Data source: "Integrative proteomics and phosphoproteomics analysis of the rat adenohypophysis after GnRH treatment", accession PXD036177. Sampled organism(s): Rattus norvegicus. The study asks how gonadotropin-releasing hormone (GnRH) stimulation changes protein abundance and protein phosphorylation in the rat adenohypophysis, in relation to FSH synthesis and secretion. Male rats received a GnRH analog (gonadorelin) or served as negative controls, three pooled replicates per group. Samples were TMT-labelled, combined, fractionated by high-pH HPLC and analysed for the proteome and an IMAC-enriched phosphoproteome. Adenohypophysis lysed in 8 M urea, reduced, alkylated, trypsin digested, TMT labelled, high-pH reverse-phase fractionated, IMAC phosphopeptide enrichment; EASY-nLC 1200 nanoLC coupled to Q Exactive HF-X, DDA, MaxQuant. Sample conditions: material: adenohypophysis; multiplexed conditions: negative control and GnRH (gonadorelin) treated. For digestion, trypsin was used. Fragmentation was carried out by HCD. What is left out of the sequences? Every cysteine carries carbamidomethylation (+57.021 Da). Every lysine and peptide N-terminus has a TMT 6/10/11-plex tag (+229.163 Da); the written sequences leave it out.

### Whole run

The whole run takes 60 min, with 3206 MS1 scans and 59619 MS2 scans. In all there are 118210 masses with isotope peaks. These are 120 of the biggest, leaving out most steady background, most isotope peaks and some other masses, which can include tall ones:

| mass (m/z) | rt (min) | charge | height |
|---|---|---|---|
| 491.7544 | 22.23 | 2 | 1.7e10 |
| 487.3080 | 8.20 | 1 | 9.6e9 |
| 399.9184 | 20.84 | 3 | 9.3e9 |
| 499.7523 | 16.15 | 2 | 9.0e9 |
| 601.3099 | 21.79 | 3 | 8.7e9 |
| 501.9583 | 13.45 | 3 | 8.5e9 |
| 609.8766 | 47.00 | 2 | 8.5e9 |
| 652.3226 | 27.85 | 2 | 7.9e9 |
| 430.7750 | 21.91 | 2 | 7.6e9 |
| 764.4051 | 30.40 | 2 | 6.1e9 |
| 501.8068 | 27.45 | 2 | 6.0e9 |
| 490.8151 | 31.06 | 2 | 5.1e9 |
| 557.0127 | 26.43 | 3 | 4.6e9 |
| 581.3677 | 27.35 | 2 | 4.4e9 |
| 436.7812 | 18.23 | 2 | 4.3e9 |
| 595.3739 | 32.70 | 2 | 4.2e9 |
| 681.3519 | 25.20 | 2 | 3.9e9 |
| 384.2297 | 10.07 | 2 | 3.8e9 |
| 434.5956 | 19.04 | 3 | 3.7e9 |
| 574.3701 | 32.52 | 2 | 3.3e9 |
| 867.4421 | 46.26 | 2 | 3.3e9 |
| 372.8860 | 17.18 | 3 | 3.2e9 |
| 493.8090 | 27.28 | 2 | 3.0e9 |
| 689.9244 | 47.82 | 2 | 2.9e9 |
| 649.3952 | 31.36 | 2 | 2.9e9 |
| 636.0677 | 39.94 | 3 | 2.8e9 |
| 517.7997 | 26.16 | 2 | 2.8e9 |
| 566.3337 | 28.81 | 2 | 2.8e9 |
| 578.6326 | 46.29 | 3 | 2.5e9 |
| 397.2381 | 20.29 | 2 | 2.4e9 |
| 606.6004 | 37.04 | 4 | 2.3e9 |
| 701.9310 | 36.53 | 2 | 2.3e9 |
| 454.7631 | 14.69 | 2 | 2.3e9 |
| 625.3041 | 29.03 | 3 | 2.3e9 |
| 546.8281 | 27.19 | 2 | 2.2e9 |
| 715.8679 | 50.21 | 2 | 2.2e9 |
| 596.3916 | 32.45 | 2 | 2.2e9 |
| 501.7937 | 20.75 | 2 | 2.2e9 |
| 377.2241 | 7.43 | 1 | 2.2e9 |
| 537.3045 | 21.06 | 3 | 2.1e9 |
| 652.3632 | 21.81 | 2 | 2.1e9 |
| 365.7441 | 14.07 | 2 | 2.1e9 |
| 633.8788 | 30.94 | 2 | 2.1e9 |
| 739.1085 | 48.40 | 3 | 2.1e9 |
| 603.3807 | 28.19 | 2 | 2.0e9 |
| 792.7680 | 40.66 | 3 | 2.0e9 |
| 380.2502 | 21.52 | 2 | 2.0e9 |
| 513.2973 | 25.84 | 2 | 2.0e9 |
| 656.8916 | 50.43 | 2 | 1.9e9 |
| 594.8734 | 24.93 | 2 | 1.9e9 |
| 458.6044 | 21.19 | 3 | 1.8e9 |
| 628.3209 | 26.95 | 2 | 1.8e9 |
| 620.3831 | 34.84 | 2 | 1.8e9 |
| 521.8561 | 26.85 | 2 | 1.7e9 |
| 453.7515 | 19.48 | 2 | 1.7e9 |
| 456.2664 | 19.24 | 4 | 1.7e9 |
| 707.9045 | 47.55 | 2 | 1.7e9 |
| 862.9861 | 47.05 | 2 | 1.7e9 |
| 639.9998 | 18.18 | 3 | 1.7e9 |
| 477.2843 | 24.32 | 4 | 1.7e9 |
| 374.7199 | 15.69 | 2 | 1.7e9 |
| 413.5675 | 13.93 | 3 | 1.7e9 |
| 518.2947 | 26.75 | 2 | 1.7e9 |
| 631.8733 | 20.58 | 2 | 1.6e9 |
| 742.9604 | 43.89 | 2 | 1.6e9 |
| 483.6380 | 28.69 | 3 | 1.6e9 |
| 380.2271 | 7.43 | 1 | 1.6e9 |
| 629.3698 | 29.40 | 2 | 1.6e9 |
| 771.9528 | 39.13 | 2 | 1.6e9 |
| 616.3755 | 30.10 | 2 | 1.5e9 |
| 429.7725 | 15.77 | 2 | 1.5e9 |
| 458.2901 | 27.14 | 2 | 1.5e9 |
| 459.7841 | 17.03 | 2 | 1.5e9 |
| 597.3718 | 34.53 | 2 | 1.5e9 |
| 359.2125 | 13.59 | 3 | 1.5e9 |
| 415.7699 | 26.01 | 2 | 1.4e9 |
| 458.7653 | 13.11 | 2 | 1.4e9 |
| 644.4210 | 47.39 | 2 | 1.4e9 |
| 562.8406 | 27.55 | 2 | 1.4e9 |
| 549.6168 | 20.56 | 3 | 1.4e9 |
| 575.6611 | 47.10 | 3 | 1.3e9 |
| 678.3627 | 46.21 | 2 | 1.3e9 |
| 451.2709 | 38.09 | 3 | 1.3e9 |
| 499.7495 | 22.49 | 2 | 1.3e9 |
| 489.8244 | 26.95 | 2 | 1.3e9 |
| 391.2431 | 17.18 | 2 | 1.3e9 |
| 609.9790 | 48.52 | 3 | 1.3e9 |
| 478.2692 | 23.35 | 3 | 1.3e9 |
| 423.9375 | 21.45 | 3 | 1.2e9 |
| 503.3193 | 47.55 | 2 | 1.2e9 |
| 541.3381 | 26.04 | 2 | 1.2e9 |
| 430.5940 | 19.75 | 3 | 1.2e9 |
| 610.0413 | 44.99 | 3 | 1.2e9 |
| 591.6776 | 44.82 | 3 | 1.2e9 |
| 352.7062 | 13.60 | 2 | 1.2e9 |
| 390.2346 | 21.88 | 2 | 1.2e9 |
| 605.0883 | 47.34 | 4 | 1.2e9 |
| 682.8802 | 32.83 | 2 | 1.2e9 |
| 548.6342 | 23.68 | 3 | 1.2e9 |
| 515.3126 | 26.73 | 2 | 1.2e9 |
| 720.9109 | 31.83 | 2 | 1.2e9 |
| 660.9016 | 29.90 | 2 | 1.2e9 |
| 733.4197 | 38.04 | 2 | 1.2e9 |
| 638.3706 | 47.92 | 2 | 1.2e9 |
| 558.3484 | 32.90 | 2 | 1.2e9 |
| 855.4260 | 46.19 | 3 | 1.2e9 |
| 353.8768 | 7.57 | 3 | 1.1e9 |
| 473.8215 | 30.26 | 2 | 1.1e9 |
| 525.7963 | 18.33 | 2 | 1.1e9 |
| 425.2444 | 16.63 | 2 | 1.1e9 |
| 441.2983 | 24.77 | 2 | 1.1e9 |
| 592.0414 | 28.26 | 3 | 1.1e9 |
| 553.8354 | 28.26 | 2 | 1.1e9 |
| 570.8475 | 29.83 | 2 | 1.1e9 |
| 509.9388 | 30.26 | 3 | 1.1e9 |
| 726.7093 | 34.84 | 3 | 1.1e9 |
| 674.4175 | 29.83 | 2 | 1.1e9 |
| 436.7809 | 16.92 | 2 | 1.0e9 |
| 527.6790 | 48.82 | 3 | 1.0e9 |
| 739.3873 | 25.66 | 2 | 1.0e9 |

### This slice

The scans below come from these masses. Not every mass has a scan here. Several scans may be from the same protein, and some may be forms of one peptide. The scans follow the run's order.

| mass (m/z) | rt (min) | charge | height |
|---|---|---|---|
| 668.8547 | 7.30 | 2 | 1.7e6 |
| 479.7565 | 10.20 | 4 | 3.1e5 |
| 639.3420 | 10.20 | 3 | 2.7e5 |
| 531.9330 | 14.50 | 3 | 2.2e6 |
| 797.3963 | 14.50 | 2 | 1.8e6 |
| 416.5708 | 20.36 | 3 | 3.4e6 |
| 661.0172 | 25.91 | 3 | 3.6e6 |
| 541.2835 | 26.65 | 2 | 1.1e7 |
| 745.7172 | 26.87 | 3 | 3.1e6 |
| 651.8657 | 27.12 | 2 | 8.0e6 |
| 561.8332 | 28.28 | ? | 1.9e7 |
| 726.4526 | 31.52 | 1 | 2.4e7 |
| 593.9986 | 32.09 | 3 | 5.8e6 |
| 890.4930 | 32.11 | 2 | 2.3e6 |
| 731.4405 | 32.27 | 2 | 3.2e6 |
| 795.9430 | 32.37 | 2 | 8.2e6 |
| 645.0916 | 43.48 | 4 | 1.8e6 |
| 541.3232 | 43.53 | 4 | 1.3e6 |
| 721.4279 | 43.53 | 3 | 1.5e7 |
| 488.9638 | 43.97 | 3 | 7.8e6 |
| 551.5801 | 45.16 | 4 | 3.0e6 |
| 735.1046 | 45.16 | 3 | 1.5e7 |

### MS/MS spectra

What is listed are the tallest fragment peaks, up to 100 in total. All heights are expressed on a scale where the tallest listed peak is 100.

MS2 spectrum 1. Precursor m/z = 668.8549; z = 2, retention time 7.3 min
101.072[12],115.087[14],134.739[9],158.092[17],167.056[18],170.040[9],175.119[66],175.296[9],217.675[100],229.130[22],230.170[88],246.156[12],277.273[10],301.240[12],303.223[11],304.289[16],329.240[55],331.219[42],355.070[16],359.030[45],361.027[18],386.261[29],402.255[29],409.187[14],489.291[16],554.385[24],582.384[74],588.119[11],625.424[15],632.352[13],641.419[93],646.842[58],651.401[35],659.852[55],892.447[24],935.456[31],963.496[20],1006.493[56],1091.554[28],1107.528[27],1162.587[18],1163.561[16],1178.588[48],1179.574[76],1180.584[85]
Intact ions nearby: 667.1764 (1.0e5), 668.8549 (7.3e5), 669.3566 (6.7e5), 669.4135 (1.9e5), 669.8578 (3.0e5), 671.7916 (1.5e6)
Candidate peptides:
- TASTNSTAQAR	0.99
Assigned peaks:
ion	m/z
y1	175.119
y2	246.156
y9	935.456
y10	1006.493
b1	331.219
b2	402.255
b3	489.291
b8	963.496
b9	1091.554
b10	1162.587
y1-NH3	158.092
y2-NH3	229.130
a1	303.223
parent-H2O^2+	659.852
immonium Q	101.072
intact tag	230.170

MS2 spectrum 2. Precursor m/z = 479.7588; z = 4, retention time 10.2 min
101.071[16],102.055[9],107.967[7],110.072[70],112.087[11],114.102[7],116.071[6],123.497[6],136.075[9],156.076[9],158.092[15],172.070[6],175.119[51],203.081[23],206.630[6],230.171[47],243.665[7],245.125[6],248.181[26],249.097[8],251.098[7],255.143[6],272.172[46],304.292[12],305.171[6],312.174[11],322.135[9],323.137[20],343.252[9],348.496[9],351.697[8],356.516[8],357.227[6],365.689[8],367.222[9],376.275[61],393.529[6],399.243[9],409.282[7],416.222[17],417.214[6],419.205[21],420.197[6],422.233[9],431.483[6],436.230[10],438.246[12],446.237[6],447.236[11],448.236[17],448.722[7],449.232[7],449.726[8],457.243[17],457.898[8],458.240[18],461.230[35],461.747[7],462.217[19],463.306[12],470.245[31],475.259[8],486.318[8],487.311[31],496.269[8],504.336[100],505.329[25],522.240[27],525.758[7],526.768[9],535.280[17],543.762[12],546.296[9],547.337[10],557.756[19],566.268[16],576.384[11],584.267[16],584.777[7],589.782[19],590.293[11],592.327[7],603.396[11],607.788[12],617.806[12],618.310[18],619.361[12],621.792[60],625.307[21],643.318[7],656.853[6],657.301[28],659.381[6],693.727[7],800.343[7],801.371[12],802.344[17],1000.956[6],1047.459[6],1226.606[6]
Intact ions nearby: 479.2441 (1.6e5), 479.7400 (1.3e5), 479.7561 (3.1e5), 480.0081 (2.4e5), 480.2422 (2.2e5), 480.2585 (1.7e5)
Candidate peptides:
- HRDEEM[Oxidation]AQAVQK	0.99
Assigned peaks:
ion	m/z
y1	376.275
y2	504.336
y3	603.396
b5^2+	448.722
b6^2+	522.240
b6^3+	348.496
b7^2+	557.756
b8^2+	621.792
b9^2+	657.301
y2-H2O	486.318
y2-NH3	487.311
b2-H2O	505.329
parent-H2O^4+	475.259
immonium Q	101.071
immonium E	102.055
immonium H	110.072
immonium R-NH3	112.087
intact tag	230.171

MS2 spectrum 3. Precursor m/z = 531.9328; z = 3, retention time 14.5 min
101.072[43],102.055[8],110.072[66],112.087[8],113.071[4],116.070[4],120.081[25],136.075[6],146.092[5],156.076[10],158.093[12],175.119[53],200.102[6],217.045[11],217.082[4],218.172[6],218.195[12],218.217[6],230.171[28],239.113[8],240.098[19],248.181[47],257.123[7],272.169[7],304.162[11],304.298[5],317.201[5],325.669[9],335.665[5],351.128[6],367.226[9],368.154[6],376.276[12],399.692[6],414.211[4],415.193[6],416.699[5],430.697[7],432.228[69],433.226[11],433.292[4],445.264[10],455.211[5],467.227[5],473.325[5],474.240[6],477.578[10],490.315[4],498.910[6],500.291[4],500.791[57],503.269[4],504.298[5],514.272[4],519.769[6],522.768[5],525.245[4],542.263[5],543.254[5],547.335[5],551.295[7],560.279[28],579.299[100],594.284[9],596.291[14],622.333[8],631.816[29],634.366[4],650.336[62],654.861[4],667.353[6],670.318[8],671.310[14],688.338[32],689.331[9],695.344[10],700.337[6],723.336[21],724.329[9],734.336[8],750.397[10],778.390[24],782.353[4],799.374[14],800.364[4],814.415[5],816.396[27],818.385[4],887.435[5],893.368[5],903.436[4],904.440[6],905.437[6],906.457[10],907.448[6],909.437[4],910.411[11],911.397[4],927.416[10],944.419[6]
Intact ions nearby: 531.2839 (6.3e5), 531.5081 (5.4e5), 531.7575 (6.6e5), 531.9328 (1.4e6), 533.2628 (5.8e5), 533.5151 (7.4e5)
Candidate peptides:
- SDFAQQQQQER	0.99
Assigned peaks:
ion	m/z
y1	175.119
y2	304.162
y4	560.279
y5	688.338
y6	816.396
b1	317.201
b2	432.228
b3	579.299
b4	650.336
b5	778.390
b6	906.457
y1-NH3	158.093
y3-H2O	414.211
y3-NH3	415.193
y4-H2O	542.263
y4-NH3	543.254
y5-NH3	671.310
y5-H2O^2+	335.665
y6-NH3	799.374
a5	750.397
internal-AQ	200.102
internal-QQ	257.123
immonium Q	101.072
immonium E	102.055
immonium R-NH3	112.087
immonium F	120.081
intact tag	230.171

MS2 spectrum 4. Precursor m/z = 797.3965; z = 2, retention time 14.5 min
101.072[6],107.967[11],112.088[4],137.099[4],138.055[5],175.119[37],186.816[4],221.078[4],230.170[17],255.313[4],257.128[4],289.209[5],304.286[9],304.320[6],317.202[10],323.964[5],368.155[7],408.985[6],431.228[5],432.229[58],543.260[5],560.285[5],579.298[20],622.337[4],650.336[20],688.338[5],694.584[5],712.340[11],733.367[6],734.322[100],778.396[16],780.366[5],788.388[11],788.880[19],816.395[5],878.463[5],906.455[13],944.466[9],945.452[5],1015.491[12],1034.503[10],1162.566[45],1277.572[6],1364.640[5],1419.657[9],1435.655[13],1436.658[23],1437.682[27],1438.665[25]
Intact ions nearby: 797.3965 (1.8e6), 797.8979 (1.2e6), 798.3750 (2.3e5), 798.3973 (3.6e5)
The same neutral mass as scan 3, at another charge and at about the same time. The peaks in common include scan 3's b3, b4, b5, b6, y1, y4, y5 and y6.
Candidate peptides:
- SDFAQQQQQER	0.99
Assigned peaks:
ion	m/z
y1	175.119
y4	560.285
y5	688.338
y6	816.395
y7	944.466
y8	1015.491
y10	1277.572
b1	317.202
b2	432.229
b3	579.298
b4	650.336
b5	778.396
b6	906.455
b7	1034.503
b8	1162.566
b10	1419.657
y4-NH3	543.260
a1	289.209
a4	622.337
a6	878.463
parent-H2O^2+	788.388
parent-NH3^2+	788.880
immonium Q	101.072
immonium R-NH3	112.088
intact tag	230.170

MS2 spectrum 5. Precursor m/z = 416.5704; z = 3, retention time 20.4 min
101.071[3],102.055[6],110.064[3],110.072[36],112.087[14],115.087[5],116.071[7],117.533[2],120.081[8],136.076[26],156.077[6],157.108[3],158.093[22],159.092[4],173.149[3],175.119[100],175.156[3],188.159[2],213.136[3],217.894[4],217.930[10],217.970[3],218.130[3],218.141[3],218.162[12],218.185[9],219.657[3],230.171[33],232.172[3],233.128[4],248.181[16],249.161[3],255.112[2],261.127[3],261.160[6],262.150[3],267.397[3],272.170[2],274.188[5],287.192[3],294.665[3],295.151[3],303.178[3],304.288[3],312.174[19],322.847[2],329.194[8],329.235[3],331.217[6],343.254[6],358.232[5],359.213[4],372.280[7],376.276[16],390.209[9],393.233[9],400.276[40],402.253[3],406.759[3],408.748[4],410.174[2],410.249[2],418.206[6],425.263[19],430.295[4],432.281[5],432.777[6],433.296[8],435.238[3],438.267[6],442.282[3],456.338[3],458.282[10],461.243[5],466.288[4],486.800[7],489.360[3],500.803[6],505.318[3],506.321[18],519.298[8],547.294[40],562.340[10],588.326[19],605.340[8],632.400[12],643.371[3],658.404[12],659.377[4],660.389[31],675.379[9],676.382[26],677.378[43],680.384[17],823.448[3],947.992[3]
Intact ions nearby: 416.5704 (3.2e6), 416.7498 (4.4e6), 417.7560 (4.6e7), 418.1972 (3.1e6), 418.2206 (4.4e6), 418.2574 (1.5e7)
Candidate peptides:
- TSEIYIHR	0.98
Assigned peaks:
ion	m/z
y1	175.119
y2	312.174
y3	425.263
y3^2+	213.136
y4	588.326
y4^2+	294.665
b1	331.217
b3	547.294
b4	660.389
b5	823.448
y1-H2O	157.108
y1-NH3	158.093
y2-NH3	295.151
a3	519.298
immonium E	102.055
immonium H	110.072
immonium R-NH3	112.087
immonium Y	136.076
intact tag	230.171

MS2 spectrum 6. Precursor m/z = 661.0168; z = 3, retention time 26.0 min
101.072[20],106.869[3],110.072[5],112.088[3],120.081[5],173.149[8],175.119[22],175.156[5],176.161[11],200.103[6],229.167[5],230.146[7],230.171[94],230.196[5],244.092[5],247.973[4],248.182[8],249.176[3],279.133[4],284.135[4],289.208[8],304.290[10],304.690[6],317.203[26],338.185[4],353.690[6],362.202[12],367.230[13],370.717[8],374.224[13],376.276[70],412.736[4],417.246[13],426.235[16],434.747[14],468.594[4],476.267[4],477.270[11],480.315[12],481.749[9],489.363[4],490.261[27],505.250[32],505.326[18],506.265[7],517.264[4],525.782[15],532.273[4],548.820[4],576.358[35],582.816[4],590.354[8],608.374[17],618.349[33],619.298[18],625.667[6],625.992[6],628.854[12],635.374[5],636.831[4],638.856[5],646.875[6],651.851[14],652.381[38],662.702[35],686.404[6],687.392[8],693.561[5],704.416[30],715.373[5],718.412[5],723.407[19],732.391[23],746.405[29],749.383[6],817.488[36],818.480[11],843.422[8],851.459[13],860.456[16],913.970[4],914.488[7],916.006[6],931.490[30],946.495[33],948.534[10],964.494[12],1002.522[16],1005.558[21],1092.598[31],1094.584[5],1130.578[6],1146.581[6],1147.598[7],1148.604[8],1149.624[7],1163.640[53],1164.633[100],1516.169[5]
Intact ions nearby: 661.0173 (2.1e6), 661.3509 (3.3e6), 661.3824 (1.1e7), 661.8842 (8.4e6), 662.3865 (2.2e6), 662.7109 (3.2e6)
Candidate peptides:
- HLQDQQAAQISDLER	0.99
Assigned peaks:
ion	m/z
y1	175.119
y3	417.246
y4	532.273
y5	619.298
y6	732.391
y7	860.456
y8	931.490
y9	1002.522
y10	1130.578
b1	367.230
b2	480.315
b3	608.374
b3^2+	304.690
b4	723.407
b4^2+	362.202
b5	851.459
b5^2+	426.235
b6^2+	490.261
b7^2+	525.782
y6-NH3	715.373
y7-NH3	843.422
b3-H2O	590.354
b4-NH3^2+	353.690
b6-NH3^2+	481.749
b7-NH3^2+	517.264
immonium Q	101.072
immonium H	110.072
immonium R-NH3	112.088
intact tag	230.171

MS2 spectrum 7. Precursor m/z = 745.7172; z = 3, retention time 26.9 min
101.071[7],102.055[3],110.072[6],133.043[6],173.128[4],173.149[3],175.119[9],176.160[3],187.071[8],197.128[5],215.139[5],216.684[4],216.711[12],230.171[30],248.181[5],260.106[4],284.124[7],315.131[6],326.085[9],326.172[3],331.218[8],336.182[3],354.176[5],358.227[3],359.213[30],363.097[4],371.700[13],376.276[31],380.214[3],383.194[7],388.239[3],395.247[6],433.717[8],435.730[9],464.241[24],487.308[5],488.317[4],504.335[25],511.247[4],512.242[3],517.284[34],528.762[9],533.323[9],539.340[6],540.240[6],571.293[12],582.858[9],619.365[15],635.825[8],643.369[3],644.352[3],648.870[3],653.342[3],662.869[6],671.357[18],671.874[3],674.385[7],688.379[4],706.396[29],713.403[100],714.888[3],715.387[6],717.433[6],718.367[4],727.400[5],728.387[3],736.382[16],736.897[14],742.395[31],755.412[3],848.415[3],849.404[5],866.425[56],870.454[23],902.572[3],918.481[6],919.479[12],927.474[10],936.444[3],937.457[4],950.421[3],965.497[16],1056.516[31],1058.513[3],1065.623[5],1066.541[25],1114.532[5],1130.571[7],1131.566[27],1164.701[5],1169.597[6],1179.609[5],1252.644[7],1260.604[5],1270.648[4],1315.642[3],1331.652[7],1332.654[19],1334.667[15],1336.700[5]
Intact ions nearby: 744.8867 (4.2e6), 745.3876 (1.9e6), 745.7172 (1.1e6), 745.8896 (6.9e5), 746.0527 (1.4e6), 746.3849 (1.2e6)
Candidate peptides:
- ASEPGAQGEITVCSDQK	0.99
Assigned peaks:
ion	m/z
y1	376.276
y2	504.335
y3	619.365
y4	706.396
y5	866.425
y5^2+	433.717
y6	965.497
y7	1066.541
b2	388.239
b3	517.284
b5	671.357
b6	742.395
b7	870.454
b8	927.474
b9	1056.516
b10	1169.597
b11	1270.648
y2-NH3	487.308
y4-H2O	688.379
y5-H2O	848.415
y5-NH3	849.404
b5-H2O	653.342
b11-H2O	1252.644
internal-EPG	284.124
internal-QGE	315.131
internal-PGAQ	354.176
internal-CSD	363.097
internal-PGAQGE	540.240
immonium Q	101.071
immonium E	102.055
immonium C(cam)	133.043
intact tag	230.171

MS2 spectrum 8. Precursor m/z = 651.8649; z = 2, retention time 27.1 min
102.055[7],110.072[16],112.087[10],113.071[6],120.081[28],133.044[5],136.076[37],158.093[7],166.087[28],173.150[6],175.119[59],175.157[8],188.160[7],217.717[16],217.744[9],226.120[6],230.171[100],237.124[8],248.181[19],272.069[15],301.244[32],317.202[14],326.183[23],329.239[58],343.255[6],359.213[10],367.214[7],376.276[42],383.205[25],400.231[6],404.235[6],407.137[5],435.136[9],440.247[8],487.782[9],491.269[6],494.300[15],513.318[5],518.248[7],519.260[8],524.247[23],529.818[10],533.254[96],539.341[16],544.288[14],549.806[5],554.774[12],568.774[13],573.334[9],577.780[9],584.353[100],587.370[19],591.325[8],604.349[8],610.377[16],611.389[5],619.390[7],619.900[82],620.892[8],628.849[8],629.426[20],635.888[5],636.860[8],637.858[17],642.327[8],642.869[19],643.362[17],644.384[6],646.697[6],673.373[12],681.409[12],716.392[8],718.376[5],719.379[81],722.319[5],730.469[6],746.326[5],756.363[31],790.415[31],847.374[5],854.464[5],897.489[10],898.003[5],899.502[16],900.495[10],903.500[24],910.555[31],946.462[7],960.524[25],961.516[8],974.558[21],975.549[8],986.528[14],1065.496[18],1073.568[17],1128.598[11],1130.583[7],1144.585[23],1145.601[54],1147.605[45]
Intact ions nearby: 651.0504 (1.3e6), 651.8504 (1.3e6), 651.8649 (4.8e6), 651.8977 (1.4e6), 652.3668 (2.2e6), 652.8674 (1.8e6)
Candidate peptides:
- SSSLDALGPAR	0.99
Assigned peaks:
ion	m/z
y1	175.119
y4	400.231
y5	513.318
y6	584.353
y9	899.502
y10	986.528
b1	317.202
b2	404.235
b3	491.269
b4	604.349
b5	719.379
b6	790.415
b7	903.500
b8	960.524
y1-NH3	158.093
y3-NH3	326.183
y4-NH3	383.205
internal-GPA	226.120
immonium R-NH3	112.087
intact tag	230.171

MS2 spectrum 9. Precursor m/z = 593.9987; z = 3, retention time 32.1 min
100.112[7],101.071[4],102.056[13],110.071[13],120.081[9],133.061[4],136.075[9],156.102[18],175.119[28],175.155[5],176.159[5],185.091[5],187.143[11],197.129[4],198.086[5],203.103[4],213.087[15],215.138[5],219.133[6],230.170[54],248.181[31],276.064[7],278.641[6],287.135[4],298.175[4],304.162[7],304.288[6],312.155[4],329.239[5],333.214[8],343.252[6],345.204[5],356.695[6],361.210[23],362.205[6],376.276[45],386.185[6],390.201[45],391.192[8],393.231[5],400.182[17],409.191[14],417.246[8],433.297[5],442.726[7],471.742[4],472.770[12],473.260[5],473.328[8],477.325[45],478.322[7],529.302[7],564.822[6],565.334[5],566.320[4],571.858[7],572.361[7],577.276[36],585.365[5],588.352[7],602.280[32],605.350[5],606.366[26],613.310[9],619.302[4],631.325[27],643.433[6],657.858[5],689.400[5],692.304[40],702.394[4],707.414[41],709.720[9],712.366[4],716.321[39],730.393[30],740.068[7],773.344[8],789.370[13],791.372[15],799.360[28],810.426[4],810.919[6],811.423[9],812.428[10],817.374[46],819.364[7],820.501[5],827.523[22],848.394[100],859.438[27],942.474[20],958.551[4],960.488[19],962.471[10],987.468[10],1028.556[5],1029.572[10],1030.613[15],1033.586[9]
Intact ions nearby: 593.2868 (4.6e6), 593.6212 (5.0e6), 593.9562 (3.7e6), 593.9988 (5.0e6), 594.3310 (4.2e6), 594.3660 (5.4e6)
Candidate peptides:
- NEGTVETLTETK	0.99
Assigned peaks:
ion	m/z
y1	376.276
y2	477.325
y3	606.366
y4	707.414
y5	820.501
b2	473.260
b4	631.325
b5	730.393
b6	859.438
b7	960.488
y3-H2O	588.352
y4-H2O	689.400
y4-H2O^2+	345.204
b4-H2O	613.310
b7-H2O	942.474
a5	702.394
immonium E	102.056
intact tag	230.170
Probably mixed in: CPDNTLGVDCIER/3 at m/z 593.29, with y1 175.119, y2 304.162, y3 417.246, y4 577.276, b3 602.280, y5 692.304, b4 716.321, y6 791.372, b5 817.374, y7 848.394

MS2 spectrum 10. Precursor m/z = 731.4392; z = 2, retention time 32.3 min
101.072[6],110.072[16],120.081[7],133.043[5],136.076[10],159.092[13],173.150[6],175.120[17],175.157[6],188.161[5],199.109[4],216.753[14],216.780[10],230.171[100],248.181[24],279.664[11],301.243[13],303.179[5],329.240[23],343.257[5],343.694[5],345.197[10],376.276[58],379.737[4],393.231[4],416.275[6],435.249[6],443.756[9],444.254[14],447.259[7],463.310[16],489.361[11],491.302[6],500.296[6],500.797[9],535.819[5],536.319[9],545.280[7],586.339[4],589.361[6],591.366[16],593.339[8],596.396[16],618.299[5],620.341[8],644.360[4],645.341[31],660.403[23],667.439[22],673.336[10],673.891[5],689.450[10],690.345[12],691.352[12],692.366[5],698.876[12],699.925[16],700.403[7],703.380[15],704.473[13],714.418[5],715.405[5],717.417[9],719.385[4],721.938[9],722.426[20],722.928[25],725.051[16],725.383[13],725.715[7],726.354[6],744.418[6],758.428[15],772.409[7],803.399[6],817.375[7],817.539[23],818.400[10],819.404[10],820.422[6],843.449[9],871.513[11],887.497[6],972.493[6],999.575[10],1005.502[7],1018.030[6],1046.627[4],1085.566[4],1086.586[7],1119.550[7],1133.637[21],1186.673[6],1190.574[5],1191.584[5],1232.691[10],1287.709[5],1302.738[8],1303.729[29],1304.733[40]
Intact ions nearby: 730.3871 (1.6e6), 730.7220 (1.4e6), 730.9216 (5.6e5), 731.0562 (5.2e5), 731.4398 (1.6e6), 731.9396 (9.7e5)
Candidate peptides:
- VSNDIIQSK	0.99
Assigned peaks:
ion	m/z
y1	376.276
y2	463.310
y3	591.366
y5	817.539
y8	1133.637
b1	329.240
b2	416.275
b4	645.341
b5	758.428
b6	871.513
b7	999.575
b8	1086.586
a1	301.243
parent-H2O^2+	722.426
parent-NH3^2+	722.928
immonium Q	101.072
intact tag	230.171
Probably mixed in: DAEQVAELK/2 at m/z 730.92, with y2 489.361, b3 545.280, b4 673.336, b5 772.409, b6 843.449, b7 972.493, b8 1085.566

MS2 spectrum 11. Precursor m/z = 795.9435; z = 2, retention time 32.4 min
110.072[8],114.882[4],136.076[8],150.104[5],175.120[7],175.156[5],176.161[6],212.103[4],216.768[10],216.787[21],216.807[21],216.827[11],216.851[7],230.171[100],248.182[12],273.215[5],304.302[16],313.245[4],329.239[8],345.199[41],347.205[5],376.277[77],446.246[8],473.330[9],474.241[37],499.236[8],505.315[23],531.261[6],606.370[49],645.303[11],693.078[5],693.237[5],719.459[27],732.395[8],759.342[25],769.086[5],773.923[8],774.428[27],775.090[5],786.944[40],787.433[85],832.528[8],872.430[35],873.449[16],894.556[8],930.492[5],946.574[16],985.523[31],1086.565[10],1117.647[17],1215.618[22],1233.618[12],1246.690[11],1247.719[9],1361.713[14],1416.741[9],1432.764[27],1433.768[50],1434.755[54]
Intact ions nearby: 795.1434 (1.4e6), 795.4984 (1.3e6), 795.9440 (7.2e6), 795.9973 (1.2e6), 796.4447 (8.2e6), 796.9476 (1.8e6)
Candidate peptides:
- DEGNNLLTEK	0.99
Assigned peaks:
ion	m/z
y1	376.277
y2	505.315
y3	606.370
y4	719.459
y5	832.528
y6	946.574
y8	1117.647
y9	1246.690
b1	345.199
b2	474.241
b3	531.261
b4	645.303
b5	759.342
b6	872.430
b7	985.523
b8	1086.565
b9	1215.618
a2	446.246
parent-H2O^2+	786.944
parent-NH3^2+	787.433
intact tag	230.171

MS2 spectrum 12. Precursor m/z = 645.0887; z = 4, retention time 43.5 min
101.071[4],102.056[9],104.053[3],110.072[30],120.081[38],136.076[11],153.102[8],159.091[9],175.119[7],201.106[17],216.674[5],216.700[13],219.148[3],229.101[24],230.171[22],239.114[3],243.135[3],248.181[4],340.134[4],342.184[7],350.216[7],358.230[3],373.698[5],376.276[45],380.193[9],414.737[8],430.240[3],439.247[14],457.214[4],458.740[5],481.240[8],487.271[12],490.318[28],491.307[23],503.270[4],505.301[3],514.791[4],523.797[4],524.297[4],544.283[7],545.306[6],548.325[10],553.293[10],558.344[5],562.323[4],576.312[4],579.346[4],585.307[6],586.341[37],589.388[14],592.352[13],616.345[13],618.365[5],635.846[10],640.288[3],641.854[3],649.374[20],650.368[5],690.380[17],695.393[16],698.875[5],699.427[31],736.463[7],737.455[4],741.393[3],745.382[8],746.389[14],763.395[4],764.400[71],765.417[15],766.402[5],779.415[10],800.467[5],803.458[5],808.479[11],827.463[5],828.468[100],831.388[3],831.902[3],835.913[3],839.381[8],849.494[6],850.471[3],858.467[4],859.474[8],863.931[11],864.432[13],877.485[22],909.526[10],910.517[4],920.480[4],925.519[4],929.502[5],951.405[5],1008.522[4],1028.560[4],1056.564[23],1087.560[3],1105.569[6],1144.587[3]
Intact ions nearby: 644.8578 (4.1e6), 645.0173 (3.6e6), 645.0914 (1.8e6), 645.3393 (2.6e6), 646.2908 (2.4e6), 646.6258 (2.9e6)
Candidate peptides:
- GAFGQLLADHGHSQALEALQER	0.99
Assigned peaks:
ion	m/z
y1	175.119
y4	545.306
y5	616.345
y6	745.382
y7	858.467
y8	929.502
y10	1144.587
y15^2+	831.388
y18^2+	1008.522
y21^3+	764.400
b2	358.230
b3	505.301
b4	562.323
b5	690.380
b6	803.458
immonium Q	101.071
immonium E	102.056
immonium H	110.072
immonium F	120.081
intact tag	230.171

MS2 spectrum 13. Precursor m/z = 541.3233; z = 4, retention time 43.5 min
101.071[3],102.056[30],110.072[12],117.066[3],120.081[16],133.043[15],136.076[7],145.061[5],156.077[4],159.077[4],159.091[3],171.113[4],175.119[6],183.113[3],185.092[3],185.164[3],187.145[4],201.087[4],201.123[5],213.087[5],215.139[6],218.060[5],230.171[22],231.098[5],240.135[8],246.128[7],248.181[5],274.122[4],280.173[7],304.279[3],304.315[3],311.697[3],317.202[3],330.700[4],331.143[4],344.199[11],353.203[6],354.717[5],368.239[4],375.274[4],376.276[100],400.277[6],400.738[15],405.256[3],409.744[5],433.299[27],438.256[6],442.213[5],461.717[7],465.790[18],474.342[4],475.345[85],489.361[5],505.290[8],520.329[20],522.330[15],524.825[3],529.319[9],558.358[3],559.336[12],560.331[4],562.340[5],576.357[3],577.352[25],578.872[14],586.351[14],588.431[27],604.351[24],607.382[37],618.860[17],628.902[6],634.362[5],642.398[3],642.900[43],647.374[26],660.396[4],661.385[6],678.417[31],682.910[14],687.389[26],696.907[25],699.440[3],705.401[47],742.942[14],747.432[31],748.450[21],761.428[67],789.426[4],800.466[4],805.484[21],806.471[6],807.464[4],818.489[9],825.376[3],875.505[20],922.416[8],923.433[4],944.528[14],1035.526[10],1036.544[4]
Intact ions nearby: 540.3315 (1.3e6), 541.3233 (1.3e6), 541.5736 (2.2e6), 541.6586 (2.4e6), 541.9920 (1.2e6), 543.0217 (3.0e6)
Candidate peptides:
- DKLDILGAAETGSGK	0.99
Assigned peaks:
ion	m/z
y1	376.276
y2	433.299
y3	520.329
y4	577.352
b4^2+	465.790
b5^2+	522.330
b6^2+	578.872
b7^2+	607.382
b8^2+	642.900
b9^2+	678.417
b10^2+	742.942
y4-H2O	559.336
y4-NH3	560.331
y4-H2O^2+	280.173
y5-H2O^2+	330.700
y6-H2O	789.426
a1	317.202
immonium E	102.056
intact tag	230.171

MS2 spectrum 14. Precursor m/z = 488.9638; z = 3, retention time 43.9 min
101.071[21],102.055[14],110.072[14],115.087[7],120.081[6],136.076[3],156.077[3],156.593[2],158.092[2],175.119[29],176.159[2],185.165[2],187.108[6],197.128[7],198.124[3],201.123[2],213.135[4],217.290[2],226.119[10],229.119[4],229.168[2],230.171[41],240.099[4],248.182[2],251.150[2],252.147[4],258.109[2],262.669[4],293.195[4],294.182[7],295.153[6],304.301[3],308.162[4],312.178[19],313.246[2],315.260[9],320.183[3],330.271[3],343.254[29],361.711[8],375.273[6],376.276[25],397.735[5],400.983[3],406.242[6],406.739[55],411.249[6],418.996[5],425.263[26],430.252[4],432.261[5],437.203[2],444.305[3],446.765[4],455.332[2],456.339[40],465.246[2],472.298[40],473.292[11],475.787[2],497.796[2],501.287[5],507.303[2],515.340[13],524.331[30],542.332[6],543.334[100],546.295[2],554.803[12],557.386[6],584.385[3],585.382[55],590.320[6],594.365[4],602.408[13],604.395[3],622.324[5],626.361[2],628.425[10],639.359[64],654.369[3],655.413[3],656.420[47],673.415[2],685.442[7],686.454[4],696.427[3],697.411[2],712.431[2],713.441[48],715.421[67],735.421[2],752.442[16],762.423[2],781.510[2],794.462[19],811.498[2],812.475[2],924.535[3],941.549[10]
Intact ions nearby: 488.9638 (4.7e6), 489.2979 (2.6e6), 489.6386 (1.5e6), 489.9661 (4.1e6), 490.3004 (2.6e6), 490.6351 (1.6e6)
Candidate peptides:
- ILEQIDVIHR	0.99
Assigned peaks:
ion	m/z
y1	175.119
y2	312.178
y2^2+	156.593
y3	425.263
y3^2+	213.135
y4	524.331
y4^2+	262.669
y5	639.359
y5^2+	320.183
y6	752.442
b1	343.254
b2	456.339
b3	585.382
b4	713.441
b6	941.549
y1-NH3	158.092
y2-NH3	295.153
y4-NH3	507.303
y6-NH3	735.421
a1	315.260
a3	557.386
a4	685.442
internal-DVIH	465.246
immonium Q	101.071
immonium E	102.055
immonium H	110.072
intact tag	230.171

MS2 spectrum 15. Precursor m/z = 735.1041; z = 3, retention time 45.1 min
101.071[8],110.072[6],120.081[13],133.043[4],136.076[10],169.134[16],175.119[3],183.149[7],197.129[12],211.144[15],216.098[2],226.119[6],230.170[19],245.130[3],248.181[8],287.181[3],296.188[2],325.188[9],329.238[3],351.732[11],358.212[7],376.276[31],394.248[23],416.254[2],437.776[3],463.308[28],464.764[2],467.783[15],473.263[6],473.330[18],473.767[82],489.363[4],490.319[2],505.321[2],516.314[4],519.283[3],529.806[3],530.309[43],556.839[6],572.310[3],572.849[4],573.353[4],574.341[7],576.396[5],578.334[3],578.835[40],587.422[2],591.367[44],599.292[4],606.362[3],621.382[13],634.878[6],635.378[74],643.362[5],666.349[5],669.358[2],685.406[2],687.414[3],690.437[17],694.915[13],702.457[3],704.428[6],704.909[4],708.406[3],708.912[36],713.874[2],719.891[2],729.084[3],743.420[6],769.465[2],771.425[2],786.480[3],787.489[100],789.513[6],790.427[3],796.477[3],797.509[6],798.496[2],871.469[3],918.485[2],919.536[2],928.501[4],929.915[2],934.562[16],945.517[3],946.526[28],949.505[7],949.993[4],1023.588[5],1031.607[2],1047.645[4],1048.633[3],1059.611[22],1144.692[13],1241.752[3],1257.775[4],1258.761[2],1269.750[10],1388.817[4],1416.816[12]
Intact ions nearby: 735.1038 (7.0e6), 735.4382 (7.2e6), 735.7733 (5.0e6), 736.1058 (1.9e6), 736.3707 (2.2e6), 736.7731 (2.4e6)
Candidate peptides:
- KDEDIPLFPVQSK	0.99
Assigned peaks:
ion	m/z
y1	376.276
y2	463.308
y3	591.367
y3^2+	296.188
y4	690.437
y5	787.489
y5^2+	394.248
y6	934.562
y6^2+	467.783
y7	1047.645
y8	1144.692
y8^2+	572.849
y9	1257.775
b2	702.457
b2^2+	351.732
b3^2+	416.254
b4	946.526
b4^2+	473.767
b5	1059.611
b5^2+	530.309
b6^2+	578.835
b7	1269.750
b7^2+	635.378
b8	1416.816
b8^2+	708.912
y3-H2O	573.353
y3-NH3	574.341
y3-H2O^2+	287.181
b4-H2O^2+	464.764
a7	1241.752
a8	1388.817
internal-PV-CO	169.134
internal-IP-CO	183.149
internal-PV	197.129
internal-IP	211.144
internal-QS	216.098
internal-FP	245.130
internal-PVQ	325.188
internal-PLF	358.212
immonium Q	101.071
immonium F	120.081
intact tag	230.170

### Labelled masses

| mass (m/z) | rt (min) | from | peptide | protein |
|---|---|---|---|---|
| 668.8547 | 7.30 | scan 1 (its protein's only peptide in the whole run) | TASTNSTAQAR | Gng12 (rests on one peptide) |
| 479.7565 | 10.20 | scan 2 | HRDEEM[Oxidation]AQAVQK | Pcnt |
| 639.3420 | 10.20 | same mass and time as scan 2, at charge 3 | HRDEEM[Oxidation]AQAVQK | Pcnt |
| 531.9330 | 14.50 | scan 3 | SDFAQQQQQER | Pcnt |
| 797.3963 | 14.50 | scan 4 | SDFAQQQQQER | Pcnt |
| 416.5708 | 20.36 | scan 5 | TSEIYIHR | Ddx24 |
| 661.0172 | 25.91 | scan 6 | HLQDQQAAQISDLER | Pcnt |
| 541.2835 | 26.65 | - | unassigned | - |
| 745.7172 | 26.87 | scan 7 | ASEPGAQGEITVCSDQK | Ddx24 |
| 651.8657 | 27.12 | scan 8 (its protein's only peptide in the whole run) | SSSLDALGPAR | C19h1orf198 (rests on one peptide) |
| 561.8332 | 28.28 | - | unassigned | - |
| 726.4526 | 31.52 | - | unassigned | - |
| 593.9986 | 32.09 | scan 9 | NEGTVETLTETK | Ddx24 |
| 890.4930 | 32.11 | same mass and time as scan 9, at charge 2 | NEGTVETLTETK | Ddx24 |
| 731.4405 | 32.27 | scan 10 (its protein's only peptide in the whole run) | VSNDIIQSK | Ncam2 (rests on one peptide) |
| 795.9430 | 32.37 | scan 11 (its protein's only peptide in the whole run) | DEGNNLLTEK | Sparc (rests on one peptide) |
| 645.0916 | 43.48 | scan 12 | GAFGQLLADHGHSQALEALQER | Pcnt |
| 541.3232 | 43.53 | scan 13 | DKLDILGAAETGSGK | Ddx24 |
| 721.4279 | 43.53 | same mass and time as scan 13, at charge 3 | DKLDILGAAETGSGK | Ddx24 |
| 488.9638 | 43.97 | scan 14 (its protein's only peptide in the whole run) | ILEQIDVIHR | Dpep1 (rests on one peptide) |
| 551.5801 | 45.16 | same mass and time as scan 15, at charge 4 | KDEDIPLFPVQSK | Ddx24 |
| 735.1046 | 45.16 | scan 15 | KDEDIPLFPVQSK | Ddx24 |

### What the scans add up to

- Scans 2, 3, 4, 6 and 12: 4 peptides of Pericentrin (Pcnt, A0ABK0LT86). These scans cover residues 381-391, 550-564, 1076-1087 and 1470-1491 of its 2921 residues.
- Scans 5, 7, 9, 13 and 15: 5 peptides of ATP-dependent RNA helicase (Ddx24, A0A8I6AFW4). These scans cover residues 151-167, 258-272, 579-590, 690-697 and 731-743 of its 880 residues.